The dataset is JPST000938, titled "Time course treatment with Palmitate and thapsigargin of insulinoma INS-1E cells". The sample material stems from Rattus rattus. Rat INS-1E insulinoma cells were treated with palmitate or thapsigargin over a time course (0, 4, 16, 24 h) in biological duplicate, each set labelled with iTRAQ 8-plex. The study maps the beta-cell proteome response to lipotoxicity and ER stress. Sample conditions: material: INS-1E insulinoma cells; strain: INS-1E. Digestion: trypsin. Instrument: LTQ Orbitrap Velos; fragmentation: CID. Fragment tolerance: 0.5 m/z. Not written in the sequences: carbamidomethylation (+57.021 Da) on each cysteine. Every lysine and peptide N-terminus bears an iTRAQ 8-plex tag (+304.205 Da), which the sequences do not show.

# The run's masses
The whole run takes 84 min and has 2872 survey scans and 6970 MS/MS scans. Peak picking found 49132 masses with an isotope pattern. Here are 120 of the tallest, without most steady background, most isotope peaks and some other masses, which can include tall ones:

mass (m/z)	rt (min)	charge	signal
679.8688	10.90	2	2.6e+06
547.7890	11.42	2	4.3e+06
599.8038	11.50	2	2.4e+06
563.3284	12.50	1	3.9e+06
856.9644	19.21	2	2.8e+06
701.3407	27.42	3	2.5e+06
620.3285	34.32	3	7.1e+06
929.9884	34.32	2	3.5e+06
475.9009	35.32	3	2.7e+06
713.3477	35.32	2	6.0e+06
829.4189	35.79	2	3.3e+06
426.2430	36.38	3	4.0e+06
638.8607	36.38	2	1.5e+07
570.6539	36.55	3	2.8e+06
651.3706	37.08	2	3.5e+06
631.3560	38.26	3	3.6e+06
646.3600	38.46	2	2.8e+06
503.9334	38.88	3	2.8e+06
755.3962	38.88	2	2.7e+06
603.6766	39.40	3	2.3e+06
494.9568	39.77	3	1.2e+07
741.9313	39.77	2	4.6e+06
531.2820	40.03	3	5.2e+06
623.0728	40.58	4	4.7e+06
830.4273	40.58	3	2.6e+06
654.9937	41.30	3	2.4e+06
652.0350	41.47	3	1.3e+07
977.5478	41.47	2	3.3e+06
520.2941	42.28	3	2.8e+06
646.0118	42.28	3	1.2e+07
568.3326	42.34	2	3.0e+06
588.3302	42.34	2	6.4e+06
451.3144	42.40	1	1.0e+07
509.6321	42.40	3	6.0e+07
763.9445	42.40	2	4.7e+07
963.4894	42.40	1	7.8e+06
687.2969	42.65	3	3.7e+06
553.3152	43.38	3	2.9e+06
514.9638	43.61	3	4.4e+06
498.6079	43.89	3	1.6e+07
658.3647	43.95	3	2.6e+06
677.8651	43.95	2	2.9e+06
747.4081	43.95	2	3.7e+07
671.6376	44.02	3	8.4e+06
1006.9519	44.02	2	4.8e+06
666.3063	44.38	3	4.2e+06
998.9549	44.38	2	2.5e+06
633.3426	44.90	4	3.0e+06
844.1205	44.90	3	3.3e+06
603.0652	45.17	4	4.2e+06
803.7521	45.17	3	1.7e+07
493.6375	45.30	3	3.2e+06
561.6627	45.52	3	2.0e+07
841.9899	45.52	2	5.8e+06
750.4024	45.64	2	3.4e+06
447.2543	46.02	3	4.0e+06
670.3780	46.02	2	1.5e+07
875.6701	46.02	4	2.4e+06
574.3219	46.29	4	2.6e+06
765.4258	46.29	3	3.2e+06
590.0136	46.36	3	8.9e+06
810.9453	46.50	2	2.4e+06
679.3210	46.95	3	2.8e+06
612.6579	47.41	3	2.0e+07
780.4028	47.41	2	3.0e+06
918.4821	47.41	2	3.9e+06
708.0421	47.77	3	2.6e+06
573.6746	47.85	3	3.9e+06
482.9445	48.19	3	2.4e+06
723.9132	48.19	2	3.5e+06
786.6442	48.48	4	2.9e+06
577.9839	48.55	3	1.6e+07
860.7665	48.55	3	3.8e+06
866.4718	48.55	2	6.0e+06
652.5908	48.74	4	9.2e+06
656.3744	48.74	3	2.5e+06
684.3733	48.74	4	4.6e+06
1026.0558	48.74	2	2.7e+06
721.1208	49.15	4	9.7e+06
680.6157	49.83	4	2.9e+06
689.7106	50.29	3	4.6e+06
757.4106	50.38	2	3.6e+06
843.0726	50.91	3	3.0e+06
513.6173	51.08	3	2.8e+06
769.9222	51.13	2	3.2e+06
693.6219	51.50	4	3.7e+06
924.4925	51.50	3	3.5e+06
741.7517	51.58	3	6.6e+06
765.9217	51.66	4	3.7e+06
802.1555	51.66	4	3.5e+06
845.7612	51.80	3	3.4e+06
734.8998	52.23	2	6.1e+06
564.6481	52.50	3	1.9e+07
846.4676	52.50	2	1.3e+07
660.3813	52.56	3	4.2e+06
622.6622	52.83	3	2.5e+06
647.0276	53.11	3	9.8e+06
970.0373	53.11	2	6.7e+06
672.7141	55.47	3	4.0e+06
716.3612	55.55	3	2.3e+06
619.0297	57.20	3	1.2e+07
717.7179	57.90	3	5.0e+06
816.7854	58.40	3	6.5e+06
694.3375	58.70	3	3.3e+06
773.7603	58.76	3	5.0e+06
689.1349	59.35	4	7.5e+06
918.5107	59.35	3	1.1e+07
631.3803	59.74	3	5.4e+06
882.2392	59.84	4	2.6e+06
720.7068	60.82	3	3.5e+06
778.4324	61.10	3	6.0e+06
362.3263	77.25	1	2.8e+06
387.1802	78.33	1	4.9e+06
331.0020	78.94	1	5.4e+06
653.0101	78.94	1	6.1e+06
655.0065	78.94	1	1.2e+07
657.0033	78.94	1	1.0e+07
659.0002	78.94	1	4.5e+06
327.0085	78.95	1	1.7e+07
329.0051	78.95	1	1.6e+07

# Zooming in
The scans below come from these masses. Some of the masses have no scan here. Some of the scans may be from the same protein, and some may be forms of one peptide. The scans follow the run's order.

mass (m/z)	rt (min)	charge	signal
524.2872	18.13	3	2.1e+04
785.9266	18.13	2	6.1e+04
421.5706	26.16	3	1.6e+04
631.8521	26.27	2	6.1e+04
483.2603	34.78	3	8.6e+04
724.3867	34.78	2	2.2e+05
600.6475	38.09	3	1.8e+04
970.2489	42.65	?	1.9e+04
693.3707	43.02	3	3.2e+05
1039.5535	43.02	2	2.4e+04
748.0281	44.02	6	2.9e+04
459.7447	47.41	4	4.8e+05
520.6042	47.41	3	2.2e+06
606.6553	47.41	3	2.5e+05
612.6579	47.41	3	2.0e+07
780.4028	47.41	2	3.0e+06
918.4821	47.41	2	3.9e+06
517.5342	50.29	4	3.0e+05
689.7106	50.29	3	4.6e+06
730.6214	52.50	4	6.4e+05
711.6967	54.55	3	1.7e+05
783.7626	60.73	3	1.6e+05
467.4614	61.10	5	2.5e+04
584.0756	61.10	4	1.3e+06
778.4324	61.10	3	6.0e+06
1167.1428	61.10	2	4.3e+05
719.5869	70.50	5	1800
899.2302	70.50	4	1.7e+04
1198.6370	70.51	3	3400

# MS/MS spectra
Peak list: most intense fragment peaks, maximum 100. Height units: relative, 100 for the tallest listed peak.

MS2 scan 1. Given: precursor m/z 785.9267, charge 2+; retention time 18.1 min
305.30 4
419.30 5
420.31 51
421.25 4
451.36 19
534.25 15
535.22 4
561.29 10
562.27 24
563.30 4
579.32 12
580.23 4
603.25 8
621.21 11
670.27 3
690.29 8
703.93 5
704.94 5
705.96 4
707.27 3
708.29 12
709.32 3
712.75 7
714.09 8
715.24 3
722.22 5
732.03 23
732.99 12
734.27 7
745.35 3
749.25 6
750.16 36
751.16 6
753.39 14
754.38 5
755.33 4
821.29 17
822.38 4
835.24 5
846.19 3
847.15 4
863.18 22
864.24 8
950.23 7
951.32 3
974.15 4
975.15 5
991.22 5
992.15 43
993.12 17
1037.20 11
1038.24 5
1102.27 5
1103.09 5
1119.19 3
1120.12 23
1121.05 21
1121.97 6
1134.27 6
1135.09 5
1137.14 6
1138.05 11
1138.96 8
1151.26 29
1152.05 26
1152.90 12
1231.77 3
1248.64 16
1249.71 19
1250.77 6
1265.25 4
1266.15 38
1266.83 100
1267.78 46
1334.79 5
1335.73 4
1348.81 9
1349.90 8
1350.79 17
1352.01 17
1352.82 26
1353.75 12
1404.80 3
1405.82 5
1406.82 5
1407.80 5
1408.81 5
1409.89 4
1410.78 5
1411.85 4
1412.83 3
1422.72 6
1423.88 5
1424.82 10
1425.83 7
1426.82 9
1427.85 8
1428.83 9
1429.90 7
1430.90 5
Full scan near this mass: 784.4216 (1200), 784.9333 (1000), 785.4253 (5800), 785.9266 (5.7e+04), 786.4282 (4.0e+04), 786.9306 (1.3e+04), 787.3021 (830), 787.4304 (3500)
Annotation:
420.31,b(1)
421.25,b(1) iso1
451.36,y(1)
534.25,b(2)
535.22,b(2) iso1
561.29,y(2)-H2O
562.27,y(2)-NH3
563.30,y(2)-NH3 iso1
579.32,y(2)
580.23,y(2) iso1
603.25,b(3)-H2O
621.21,b(3)
690.29,y(3)-H2O
708.29,y(3)
709.32,y(3) iso1
722.22,a(4)
732.03,b(4)-H2O
732.99,b(4)-H2O iso1
750.16,b(4)
751.16,b(4) iso1
821.29,y(4)
822.38,y(4) iso1
846.19,b(5)-NH3
863.18,b(5)
864.24,b(5) iso1
950.23,y(5)
951.32,y(5) iso1
992.15,b(6)
993.12,b(6) iso1
1037.20,y(6)
1038.24,y(6) iso1
1102.27,b(7)-H2O
1120.12,b(7)
1151.26,y(7)
Potential peptides:
1. DNSELEQK - 0.99

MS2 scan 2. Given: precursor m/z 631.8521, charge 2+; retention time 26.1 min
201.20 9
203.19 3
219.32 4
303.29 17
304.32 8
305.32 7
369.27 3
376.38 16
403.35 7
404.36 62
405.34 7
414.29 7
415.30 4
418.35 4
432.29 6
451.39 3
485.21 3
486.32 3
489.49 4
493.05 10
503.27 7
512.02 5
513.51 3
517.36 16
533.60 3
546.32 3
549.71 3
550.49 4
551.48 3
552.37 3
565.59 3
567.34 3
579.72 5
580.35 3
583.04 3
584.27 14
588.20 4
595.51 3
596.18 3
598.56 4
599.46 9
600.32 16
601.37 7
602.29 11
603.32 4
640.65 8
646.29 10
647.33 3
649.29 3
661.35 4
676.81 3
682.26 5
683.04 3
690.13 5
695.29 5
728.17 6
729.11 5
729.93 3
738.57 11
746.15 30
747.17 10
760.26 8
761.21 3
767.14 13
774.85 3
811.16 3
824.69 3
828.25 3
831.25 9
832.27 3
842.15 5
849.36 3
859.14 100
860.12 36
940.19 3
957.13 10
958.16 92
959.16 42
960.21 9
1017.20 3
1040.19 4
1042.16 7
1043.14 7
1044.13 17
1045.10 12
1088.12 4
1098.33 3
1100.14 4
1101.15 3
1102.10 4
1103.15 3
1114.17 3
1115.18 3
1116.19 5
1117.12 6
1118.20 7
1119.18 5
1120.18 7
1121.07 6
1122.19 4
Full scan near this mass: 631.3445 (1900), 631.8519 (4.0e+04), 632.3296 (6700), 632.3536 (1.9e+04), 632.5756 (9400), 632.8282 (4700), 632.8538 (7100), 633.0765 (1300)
Annotation:
303.29,y(3)
404.36,b(1)
405.34,b(1) iso1
517.36,b(2)
646.29,b(3)
647.33,b(3) iso1
728.17,y(7)-H2O
746.15,y(7)
747.17,y(7) iso1
760.26,b(4)
761.21,b(4) iso1
831.25,b(5)
832.27,b(5) iso1
859.14,y(8)
860.12,y(8) iso1
Potential peptides:
1. VLENAEGAR - 0.99

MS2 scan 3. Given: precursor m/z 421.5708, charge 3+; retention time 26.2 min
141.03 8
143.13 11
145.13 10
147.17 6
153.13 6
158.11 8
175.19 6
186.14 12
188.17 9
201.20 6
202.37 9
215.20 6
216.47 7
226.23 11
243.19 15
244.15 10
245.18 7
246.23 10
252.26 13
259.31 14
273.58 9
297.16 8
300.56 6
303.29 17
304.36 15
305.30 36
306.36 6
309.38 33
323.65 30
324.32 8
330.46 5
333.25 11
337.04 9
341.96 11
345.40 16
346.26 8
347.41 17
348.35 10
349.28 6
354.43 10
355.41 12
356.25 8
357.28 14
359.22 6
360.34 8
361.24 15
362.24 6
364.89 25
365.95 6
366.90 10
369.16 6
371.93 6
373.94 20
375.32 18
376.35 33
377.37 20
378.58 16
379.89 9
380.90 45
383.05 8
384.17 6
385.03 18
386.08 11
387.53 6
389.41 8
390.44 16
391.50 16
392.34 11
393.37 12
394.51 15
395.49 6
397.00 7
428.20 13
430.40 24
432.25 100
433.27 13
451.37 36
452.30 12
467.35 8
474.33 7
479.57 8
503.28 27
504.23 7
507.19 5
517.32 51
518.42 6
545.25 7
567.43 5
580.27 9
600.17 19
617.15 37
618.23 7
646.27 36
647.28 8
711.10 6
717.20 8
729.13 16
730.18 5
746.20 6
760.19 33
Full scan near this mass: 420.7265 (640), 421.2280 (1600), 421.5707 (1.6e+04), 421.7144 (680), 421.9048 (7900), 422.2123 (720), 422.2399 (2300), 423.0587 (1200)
The same neutral mass as scan 2, at another charge and at about the same time. Recurring here: that scan's b(2), b(3), b(4), y(3) and y(7).
Annotation:
175.19,y(1)
246.23,y(2)
252.26,y(5)++
303.29,y(3)
309.38,y(6)++
373.94,y(7)++
376.35,a(1)
380.90,b(4)++
430.40,y(8)++
432.25,y(4)
433.27,y(4) iso1
503.28,y(5)
504.23,y(5) iso1
517.32,b(2)
518.42,b(2) iso1
617.15,y(6)
618.23,y(6) iso1
646.27,b(3)
647.28,b(3) iso1
746.20,y(7)
760.19,b(4)
Potential peptides:
1. VLENAEGAR - 0.99

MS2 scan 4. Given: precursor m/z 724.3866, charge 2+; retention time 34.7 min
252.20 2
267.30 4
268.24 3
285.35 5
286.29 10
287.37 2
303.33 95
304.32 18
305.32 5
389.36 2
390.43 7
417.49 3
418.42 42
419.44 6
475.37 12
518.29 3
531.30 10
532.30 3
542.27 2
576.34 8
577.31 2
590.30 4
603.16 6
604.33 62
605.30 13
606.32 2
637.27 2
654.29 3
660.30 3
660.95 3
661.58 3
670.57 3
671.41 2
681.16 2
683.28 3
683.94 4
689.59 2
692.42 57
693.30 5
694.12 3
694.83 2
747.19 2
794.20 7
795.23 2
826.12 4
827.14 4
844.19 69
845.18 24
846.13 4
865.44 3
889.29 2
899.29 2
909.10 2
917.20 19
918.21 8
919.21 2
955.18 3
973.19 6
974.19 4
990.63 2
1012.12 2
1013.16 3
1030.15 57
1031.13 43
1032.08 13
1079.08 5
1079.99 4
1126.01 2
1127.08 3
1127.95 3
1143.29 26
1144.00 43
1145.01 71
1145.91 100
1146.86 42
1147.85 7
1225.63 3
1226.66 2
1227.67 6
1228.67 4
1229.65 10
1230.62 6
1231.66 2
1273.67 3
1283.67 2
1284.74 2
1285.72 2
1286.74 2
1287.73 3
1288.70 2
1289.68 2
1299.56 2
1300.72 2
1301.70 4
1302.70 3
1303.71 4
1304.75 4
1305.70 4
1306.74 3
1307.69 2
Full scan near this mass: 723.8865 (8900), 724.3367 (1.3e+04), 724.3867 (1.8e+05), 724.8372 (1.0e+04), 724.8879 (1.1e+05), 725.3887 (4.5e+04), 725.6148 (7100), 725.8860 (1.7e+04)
Annotation:
286.29,y(2)-NH3
303.33,y(2)
390.43,a(1)
418.42,b(1) or y(3)
475.37,b(2)
531.30,y(4)
532.30,y(4) iso1
576.34,a(3)
604.33,b(3)
605.30,b(3) iso1
660.30,y(5)
683.28,b(4)-H2O
844.19,y(7)
845.18,y(7) iso1
917.20,b(6)
918.21,b(6) iso1
1030.15,y(9)
1031.13,y(9) iso1
1273.67,b(9)
Potential peptides:
1. LGEPSEIDQR - 0.99

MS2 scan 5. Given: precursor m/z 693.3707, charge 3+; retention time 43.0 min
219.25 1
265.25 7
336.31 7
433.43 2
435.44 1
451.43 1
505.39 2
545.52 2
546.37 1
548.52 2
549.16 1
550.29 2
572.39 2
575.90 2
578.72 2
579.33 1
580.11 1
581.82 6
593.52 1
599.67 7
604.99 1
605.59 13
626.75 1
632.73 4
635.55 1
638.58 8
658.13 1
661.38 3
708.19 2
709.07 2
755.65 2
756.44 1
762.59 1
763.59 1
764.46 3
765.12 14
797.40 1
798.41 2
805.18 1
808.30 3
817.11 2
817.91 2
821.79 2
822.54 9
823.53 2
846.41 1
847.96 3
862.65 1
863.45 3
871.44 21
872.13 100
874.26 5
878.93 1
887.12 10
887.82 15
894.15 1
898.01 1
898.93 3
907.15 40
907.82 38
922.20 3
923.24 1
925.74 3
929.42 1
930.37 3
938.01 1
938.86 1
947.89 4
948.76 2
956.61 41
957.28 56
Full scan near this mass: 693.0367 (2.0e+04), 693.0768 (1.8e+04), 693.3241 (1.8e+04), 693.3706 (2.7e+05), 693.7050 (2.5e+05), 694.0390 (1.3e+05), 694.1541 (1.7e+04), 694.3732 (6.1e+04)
Annotation:
265.25,y(2)
336.31,y(3)
661.38,b(3)
765.12,b(8)++
808.30,b(4)
822.54,b(9)++
872.13,b(10)++
907.15,b(11)++
957.28,b(12)++
Potential peptides:
1. QLDFNSSKDVAVM(ox) - 0.99

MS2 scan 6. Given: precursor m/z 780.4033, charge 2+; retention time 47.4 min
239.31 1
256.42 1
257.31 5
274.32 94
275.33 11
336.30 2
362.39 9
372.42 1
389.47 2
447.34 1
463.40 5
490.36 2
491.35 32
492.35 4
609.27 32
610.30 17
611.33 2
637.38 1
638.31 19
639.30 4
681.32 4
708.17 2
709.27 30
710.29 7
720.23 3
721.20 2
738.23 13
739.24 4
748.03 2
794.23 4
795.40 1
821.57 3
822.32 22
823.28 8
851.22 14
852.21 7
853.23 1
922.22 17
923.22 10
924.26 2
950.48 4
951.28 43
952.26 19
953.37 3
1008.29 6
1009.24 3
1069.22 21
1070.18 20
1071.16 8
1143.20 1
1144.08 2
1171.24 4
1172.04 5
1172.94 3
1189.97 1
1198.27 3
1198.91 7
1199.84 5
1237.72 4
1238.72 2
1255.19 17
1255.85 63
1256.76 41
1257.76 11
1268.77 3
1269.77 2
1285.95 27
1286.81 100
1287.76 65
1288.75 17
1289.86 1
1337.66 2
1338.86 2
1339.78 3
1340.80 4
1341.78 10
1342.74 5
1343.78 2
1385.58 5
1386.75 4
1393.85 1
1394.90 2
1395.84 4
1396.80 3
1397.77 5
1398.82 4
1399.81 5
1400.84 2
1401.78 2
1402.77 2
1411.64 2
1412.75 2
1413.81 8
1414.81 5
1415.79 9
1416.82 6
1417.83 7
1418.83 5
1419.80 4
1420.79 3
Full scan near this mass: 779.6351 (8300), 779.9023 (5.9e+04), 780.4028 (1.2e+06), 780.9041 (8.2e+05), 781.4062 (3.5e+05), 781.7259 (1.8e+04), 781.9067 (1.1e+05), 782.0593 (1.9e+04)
Annotation:
274.32,y(2)
362.39,b(1)
491.35,b(2)
492.35,b(2) iso1
609.27,y(5)
638.31,b(3)
639.30,b(3) iso1
681.32,a(4)
709.27,b(4)
710.29,b(4) iso1
720.23,y(6)-H2O
738.23,y(6)
739.24,y(6) iso1
822.32,b(5)
823.28,b(5) iso1
851.22,y(7)
852.21,y(7) iso1
922.22,y(8)
923.22,y(8) iso1
951.28,b(6)
952.26,b(6) iso1
1008.29,b(7)
1009.24,b(7) iso1
1069.22,y(9)
1286.81,b(9)
1287.76,b(9) iso1
1385.58,b(10)
1386.75,b(10) iso1
Potential peptides:
1. GEFAIEGYDVR - 0.99

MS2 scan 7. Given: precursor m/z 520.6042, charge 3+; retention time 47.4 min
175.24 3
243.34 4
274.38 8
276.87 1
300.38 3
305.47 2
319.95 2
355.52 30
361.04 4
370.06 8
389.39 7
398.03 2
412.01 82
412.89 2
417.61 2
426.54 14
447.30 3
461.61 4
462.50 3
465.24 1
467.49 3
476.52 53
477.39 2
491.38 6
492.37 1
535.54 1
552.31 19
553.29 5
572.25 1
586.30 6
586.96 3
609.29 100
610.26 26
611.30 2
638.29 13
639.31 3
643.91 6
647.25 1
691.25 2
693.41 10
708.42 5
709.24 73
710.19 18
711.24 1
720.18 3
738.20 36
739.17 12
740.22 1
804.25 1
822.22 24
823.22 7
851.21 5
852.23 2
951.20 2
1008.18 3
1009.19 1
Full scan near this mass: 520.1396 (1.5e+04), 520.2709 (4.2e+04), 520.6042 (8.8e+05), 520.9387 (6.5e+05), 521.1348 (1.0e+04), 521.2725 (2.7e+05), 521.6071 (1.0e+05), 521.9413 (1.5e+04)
The same neutral mass as scan 6, in a different charge state and at about the same time. Recurring here: that scan's b(2), b(3), b(4), b(5), y(5), y(6) and y(7).
Annotation:
175.24,y(1)
355.52,b(4)++
370.06,y(6)++
412.01,b(5)++
426.54,y(7)++
461.61,y(8)++
476.52,b(6)++
491.38,b(2)
492.37,b(2) iso1
552.31,y(4)
553.29,y(4) iso1
586.30,b(8)++
609.29,y(5)
638.29,b(3)
639.31,b(3) iso1
643.91,b(9)++
693.41,b(10)++
709.24,b(4)
710.19,b(4) iso1
738.20,y(6)
739.17,y(6) iso1
822.22,b(5)
823.22,b(5) iso1
851.21,y(7)
852.23,y(7) iso1
Potential peptides:
1. GEFAIEGYDVR - 0.99

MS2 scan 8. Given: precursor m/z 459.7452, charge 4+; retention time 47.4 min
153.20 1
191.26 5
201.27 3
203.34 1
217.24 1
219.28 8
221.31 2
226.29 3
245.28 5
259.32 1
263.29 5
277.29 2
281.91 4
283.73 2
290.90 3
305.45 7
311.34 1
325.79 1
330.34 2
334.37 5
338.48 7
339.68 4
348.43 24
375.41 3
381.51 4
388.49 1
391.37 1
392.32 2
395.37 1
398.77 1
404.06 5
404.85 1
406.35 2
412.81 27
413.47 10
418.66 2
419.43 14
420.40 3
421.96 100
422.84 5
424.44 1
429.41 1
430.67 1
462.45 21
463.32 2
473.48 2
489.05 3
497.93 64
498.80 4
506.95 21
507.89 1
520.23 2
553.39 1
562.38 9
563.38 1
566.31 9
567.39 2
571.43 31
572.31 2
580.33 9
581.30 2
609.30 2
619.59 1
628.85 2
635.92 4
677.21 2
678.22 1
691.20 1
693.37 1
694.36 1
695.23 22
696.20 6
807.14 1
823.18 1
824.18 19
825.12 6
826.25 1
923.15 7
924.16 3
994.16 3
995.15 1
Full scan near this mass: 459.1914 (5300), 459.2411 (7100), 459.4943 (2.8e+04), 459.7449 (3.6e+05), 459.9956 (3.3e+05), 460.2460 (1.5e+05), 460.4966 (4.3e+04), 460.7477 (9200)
Annotation:
226.29,y(1)++
348.43,y(3)++ or b(3)++
412.81,b(4)++ or y(4)-H2O++
421.96,y(4)++
462.45,b(5)++
497.93,b(6)++
506.95,y(6)++
566.31,b(2)
567.39,b(2) iso1
571.43,y(7)++ or b(7)++
580.33,y(2)
581.30,y(2) iso1
635.92,y(8)++
695.23,y(3) or b(3)
824.18,b(4)
825.12,b(4) iso1
Potential peptides:
1. NFEEVAFDEK - 0.99

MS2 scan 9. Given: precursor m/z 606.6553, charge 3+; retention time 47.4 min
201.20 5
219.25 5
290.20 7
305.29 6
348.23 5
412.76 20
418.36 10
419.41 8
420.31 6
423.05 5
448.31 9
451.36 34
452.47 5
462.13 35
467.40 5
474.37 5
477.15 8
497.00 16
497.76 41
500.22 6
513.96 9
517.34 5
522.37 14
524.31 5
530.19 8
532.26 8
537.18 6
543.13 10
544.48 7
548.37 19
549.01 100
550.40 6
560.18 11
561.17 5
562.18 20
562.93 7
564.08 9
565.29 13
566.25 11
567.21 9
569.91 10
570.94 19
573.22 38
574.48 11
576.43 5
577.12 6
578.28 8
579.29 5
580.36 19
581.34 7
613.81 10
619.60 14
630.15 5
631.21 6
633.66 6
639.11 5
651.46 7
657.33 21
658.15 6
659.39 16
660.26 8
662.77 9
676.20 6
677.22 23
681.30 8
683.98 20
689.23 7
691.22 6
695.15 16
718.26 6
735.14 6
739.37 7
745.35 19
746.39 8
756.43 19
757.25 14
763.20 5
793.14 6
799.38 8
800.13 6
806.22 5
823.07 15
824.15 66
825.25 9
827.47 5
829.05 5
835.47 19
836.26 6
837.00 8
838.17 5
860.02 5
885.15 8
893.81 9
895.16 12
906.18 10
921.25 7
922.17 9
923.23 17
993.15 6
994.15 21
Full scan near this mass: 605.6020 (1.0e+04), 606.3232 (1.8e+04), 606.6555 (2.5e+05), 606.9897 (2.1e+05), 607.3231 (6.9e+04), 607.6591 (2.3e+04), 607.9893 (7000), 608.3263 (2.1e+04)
Annotation:
412.76,y(4)++ or b(4)++
448.31,y(5)++
451.36,y(1)
452.47,y(1) iso1
462.13,b(5)++
497.76,y(6)++ or b(6)++
549.01,b(2)-NH3
619.60,b(8)++
677.22,y(3)
695.15,b(3)
824.15,y(4) or b(4)
895.16,y(5)
923.23,b(5)
994.15,b(6) or y(6)
Potential peptides:
1. NFEEVAFD(-h2o)EK - 0.75
2. NFEEVAFDE(-h2o)K - 0.15
The fragments leave the site open.

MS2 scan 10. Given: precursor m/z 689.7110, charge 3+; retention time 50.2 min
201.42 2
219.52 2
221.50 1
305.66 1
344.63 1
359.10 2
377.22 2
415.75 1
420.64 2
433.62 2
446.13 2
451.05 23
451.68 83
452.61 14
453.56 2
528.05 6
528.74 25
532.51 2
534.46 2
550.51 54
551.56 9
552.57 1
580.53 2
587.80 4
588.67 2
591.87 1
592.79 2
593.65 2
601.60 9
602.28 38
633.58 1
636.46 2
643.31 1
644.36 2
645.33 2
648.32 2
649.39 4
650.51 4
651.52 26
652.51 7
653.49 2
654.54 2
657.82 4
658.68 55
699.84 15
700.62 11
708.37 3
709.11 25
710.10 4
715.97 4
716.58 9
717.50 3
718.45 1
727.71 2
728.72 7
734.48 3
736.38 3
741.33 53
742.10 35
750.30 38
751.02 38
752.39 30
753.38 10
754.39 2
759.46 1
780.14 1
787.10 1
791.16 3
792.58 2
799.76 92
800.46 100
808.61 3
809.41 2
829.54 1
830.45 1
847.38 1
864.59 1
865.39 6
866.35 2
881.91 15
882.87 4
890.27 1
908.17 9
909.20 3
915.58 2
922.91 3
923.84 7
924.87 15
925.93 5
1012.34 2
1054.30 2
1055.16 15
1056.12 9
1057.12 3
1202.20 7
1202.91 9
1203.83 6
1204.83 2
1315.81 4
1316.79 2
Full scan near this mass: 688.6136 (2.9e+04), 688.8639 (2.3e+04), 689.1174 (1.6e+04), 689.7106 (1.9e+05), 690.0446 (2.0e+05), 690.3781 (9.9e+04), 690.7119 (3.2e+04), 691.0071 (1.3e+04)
Annotation:
451.05,y(1)
528.74,b(7)++
550.51,y(2)
551.56,y(2) iso1
592.79,b(8)-H2O++
602.28,b(8)++
636.46,b(3)
644.36,y(8)++
649.39,b(9)-H2O++
651.52,y(3)
652.51,y(3) iso1
658.68,b(9)++
699.84,b(10)-H2O++
709.11,b(10)++
716.58,y(10)++
734.48,y(4)-H2O
750.30,b(11)-H2O++
752.39,y(4)
753.38,y(4) iso1
799.76,b(12)-H2O++
865.39,y(5)
866.35,y(5) iso1
1315.81,b(9)
1316.79,b(9) iso1
Potential peptides:
1. DTN(deam)GSQFFITTVK - 0.98

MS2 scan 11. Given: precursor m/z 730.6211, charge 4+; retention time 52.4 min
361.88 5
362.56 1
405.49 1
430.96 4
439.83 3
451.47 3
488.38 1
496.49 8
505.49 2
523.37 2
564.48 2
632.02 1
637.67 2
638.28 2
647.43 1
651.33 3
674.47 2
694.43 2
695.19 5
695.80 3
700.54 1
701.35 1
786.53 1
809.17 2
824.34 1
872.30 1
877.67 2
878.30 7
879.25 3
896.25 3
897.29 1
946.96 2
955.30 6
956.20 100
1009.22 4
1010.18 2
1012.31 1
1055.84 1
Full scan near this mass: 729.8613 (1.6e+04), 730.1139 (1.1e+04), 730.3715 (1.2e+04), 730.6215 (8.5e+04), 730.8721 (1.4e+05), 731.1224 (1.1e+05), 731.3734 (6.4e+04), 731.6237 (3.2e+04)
Annotation:
523.37,b(1)
564.48,y(2)
651.33,b(2)
695.19,b(10)-H2O++
896.25,b(5)
897.29,b(5) iso1
956.20,y(14)++ or b(14)++
Potential peptides:
1. W(diox)QASSLPADDLCTENAIM(ox)LK - 0.75
2. W(diox)QASSLP(ox)ADDLCTENAIMLK - 0.15
The fragments leave the site open.

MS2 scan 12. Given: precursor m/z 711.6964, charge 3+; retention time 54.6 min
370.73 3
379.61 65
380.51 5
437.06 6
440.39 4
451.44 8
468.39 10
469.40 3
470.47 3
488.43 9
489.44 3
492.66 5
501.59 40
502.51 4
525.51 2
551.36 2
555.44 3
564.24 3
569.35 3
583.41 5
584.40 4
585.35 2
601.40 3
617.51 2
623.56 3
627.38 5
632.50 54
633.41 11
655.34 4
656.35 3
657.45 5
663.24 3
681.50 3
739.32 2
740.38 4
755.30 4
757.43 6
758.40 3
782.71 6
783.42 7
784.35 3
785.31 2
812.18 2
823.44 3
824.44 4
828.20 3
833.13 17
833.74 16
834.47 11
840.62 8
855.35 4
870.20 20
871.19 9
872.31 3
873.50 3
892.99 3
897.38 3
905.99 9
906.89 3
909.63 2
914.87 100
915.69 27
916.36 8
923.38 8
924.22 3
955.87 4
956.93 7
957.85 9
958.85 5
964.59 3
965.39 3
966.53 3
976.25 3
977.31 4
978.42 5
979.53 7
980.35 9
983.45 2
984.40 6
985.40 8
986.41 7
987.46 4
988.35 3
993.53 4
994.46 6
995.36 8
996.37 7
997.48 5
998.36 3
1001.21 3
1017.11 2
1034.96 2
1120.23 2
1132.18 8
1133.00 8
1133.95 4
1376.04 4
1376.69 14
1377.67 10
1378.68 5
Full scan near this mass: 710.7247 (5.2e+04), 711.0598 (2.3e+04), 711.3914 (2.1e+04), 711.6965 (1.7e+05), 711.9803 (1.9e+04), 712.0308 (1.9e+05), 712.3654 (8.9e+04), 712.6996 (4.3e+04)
Annotation:
379.61,y(6)++
440.39,a(1)
468.39,b(1)
469.40,b(1) iso1
488.43,y(4)
489.44,y(4) iso1
501.59,y(8)++
551.36,b(2)-H2O
569.35,b(2)
632.50,y(10)++
823.44,b(11)++
833.74,y(14)++
923.38,b(13)++
980.35,b(14)++
1376.69,b(9)
1377.67,b(9) iso1
Potential peptides:
1. YTGEDFDEDLRTVLR - 0.99

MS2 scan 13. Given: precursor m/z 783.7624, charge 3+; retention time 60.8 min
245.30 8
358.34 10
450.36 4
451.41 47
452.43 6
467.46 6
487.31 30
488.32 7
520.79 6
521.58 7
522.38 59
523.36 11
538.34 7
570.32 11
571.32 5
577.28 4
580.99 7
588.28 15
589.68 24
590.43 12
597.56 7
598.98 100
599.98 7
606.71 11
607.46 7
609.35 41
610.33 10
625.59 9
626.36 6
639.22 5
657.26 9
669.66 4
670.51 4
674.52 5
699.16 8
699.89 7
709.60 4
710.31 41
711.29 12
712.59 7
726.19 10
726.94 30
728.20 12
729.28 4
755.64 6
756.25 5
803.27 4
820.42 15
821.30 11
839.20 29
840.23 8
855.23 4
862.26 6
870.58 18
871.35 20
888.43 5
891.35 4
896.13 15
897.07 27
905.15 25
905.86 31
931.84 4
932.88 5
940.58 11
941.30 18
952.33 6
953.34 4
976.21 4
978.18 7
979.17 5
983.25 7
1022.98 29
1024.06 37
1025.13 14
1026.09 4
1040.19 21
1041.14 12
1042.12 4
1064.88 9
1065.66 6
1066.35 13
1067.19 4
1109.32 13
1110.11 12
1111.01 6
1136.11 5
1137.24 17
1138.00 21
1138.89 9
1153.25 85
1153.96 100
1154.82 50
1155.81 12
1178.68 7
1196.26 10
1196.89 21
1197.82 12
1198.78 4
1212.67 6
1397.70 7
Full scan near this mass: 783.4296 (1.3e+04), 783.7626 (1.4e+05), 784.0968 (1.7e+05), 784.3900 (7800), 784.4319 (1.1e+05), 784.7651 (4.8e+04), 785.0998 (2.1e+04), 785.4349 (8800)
Annotation: no ion series assigned
Potential peptides: no reliable match

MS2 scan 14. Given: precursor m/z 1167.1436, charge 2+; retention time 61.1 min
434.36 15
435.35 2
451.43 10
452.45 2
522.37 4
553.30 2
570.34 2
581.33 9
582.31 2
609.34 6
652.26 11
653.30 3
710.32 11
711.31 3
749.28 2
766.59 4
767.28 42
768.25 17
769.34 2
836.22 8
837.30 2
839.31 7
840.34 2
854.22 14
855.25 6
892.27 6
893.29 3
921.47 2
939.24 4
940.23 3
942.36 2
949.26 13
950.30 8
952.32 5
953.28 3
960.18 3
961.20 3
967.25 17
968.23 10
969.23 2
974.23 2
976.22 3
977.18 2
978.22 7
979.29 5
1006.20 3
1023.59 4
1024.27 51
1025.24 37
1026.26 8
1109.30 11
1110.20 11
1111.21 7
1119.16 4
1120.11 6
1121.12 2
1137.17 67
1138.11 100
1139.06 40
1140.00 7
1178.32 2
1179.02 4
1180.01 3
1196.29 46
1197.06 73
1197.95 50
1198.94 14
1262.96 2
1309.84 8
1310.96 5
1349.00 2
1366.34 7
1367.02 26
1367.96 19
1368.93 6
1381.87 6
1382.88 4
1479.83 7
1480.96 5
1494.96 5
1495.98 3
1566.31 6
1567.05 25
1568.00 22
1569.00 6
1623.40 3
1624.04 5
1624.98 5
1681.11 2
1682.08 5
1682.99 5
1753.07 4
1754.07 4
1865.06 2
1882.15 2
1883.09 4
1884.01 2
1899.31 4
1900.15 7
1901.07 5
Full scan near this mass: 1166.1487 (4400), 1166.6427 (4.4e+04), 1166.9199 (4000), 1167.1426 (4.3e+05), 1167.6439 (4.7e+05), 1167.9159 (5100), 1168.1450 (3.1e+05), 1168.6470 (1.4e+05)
Annotation:
434.36,b(1) or y(1)-NH3
451.43,y(1)
452.45,y(1) iso1
522.37,y(2)
553.30,a(2)
581.33,b(2)
582.31,b(2) iso1
609.34,y(3)
652.26,b(3)
653.30,b(3) iso1
710.32,y(4)
711.31,y(4) iso1
749.28,b(4)-H2O
767.28,b(4)
768.25,b(4) iso1
836.22,b(5)-H2O
837.30,b(5)-H2O iso1
839.31,y(5)
840.34,y(5) iso1
854.22,b(5)
855.25,b(5) iso1
949.26,b(6)-H2O
950.30,b(6)-H2O iso1
952.32,y(6)
953.28,y(6) iso1
967.25,b(6)
968.23,b(6) iso1
1024.27,b(7)
1025.24,b(7) iso1
1196.29,y(8)
1309.84,y(9)
1310.96,y(9) iso1
1479.83,y(11)
1480.96,y(11) iso1
1567.05,y(12)
1568.00,y(12) iso1
1753.07,y(14)
1754.07,y(14) iso1
Potential peptides:
1. EFADSLGIPFLETSAK - 0.99

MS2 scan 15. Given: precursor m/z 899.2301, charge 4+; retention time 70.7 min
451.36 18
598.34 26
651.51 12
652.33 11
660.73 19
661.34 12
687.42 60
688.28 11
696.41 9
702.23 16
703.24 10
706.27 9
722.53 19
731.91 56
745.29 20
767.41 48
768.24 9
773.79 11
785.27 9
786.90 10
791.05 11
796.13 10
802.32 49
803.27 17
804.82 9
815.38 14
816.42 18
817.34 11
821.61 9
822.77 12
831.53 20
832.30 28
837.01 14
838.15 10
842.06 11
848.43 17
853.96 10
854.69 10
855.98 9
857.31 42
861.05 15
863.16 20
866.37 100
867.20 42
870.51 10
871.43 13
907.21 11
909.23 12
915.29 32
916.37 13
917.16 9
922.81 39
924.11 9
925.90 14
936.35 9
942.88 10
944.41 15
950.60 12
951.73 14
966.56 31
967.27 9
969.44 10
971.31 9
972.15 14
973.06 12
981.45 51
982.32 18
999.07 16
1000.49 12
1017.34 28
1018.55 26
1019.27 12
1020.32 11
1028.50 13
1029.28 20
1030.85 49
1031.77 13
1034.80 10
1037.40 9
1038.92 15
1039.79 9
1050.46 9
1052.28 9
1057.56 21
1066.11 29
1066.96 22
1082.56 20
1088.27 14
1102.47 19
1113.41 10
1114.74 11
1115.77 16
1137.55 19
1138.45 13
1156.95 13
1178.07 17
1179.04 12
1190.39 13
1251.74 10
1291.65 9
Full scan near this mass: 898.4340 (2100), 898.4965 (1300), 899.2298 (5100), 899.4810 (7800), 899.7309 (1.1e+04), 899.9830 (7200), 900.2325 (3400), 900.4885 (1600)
Annotation:
451.36,y(1)
598.34,y(2)
702.23,b(5)
731.91,b(13)++
745.29,y(3)
767.41,b(14)++
785.27,b(6)-H2O or y(4)-NH3
802.32,y(4)
866.37,b(16)-H2O++ or y(13)++
915.29,y(5)
916.37,y(5) iso1
922.81,b(17)-H2O++ or y(14)++
966.56,y(15)++
981.45,b(18)++
1017.34,b(8)
1030.85,y(16)++
1038.92,b(19)++
1082.56,b(20)++
1137.55,y(19)++
Potential peptides:
1. TGPAATTLSDTAAAESLVDSSEVTVIGFFK - 0.99

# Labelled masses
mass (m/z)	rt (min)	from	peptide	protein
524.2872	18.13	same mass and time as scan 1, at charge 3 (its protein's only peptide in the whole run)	DNSELEQK	Rad50 (rests on one peptide)
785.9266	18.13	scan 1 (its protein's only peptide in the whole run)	DNSELEQK	Rad50 (rests on one peptide)
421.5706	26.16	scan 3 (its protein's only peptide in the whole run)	VLENAEGAR	Hspa9 (rests on one peptide)
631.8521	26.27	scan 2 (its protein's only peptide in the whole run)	VLENAEGAR	Hspa9 (rests on one peptide)
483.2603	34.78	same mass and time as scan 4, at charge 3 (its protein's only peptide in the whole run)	LGEPSEIDQR	Washc4 (rests on one peptide)
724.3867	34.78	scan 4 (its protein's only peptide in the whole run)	LGEPSEIDQR	Washc4 (rests on one peptide)
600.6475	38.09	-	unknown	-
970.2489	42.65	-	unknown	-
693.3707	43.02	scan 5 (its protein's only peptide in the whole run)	QLDFNSSKDVAVM(ox)	Copa (rests on one peptide)
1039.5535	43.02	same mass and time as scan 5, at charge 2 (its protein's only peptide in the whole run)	QLDFNSSKDVAVM(ox)	Copa (rests on one peptide)
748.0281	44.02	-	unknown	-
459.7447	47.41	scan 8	NFEEVAFDEK	P4hb
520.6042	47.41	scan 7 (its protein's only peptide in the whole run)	GEFAIEGYDVR	Skap2 (rests on one peptide)
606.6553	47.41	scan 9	NFEEVAFD(-h2o)EK (site uncertain)	P4hb
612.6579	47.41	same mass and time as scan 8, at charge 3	NFEEVAFDEK	P4hb
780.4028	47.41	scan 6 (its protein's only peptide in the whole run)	GEFAIEGYDVR	Skap2 (rests on one peptide)
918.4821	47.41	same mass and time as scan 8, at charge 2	NFEEVAFDEK	P4hb
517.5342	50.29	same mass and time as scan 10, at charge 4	DTN(deam)GSQFFITTVK	Ppib
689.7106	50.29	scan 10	DTN(deam)GSQFFITTVK	Ppib
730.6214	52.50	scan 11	W(diox)QASSLPADDLCTENAIM(ox)LK (site uncertain)	Dync1h1
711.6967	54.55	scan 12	YTGEDFDEDLRTVLR	Dync1h1
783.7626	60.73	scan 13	unknown	-
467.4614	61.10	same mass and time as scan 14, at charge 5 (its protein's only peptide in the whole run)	EFADSLGIPFLETSAK	Rab1A (rests on one peptide)
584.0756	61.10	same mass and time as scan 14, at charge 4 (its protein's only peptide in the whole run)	EFADSLGIPFLETSAK	Rab1A (rests on one peptide)
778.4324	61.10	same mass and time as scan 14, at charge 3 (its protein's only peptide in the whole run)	EFADSLGIPFLETSAK	Rab1A (rests on one peptide)
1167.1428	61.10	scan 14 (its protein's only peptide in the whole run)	EFADSLGIPFLETSAK	Rab1A (rests on one peptide)
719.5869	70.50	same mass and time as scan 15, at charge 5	TGPAATTLSDTAAAESLVDSSEVTVIGFFK	P4hb
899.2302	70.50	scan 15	TGPAATTLSDTAAAESLVDSSEVTVIGFFK	P4hb
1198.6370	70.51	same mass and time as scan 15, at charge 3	TGPAATTLSDTAAAESLVDSSEVTVIGFFK	P4hb

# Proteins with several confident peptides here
- Scans 8, 9 and 15: 2 peptides of Protein disulfide-isomerase (P4hb, P04785, Rattus norvegicus). These scans cover residues 135-164 and 378-387 of its 509 residues.
- Scans 11 and 12: 2 peptides of Cytoplasmic dynein 1 heavy chain 1 (Dync1h1, P38650, Rattus norvegicus). These scans cover residues 2965-2979 and 3560-3579 of its 4644 residues.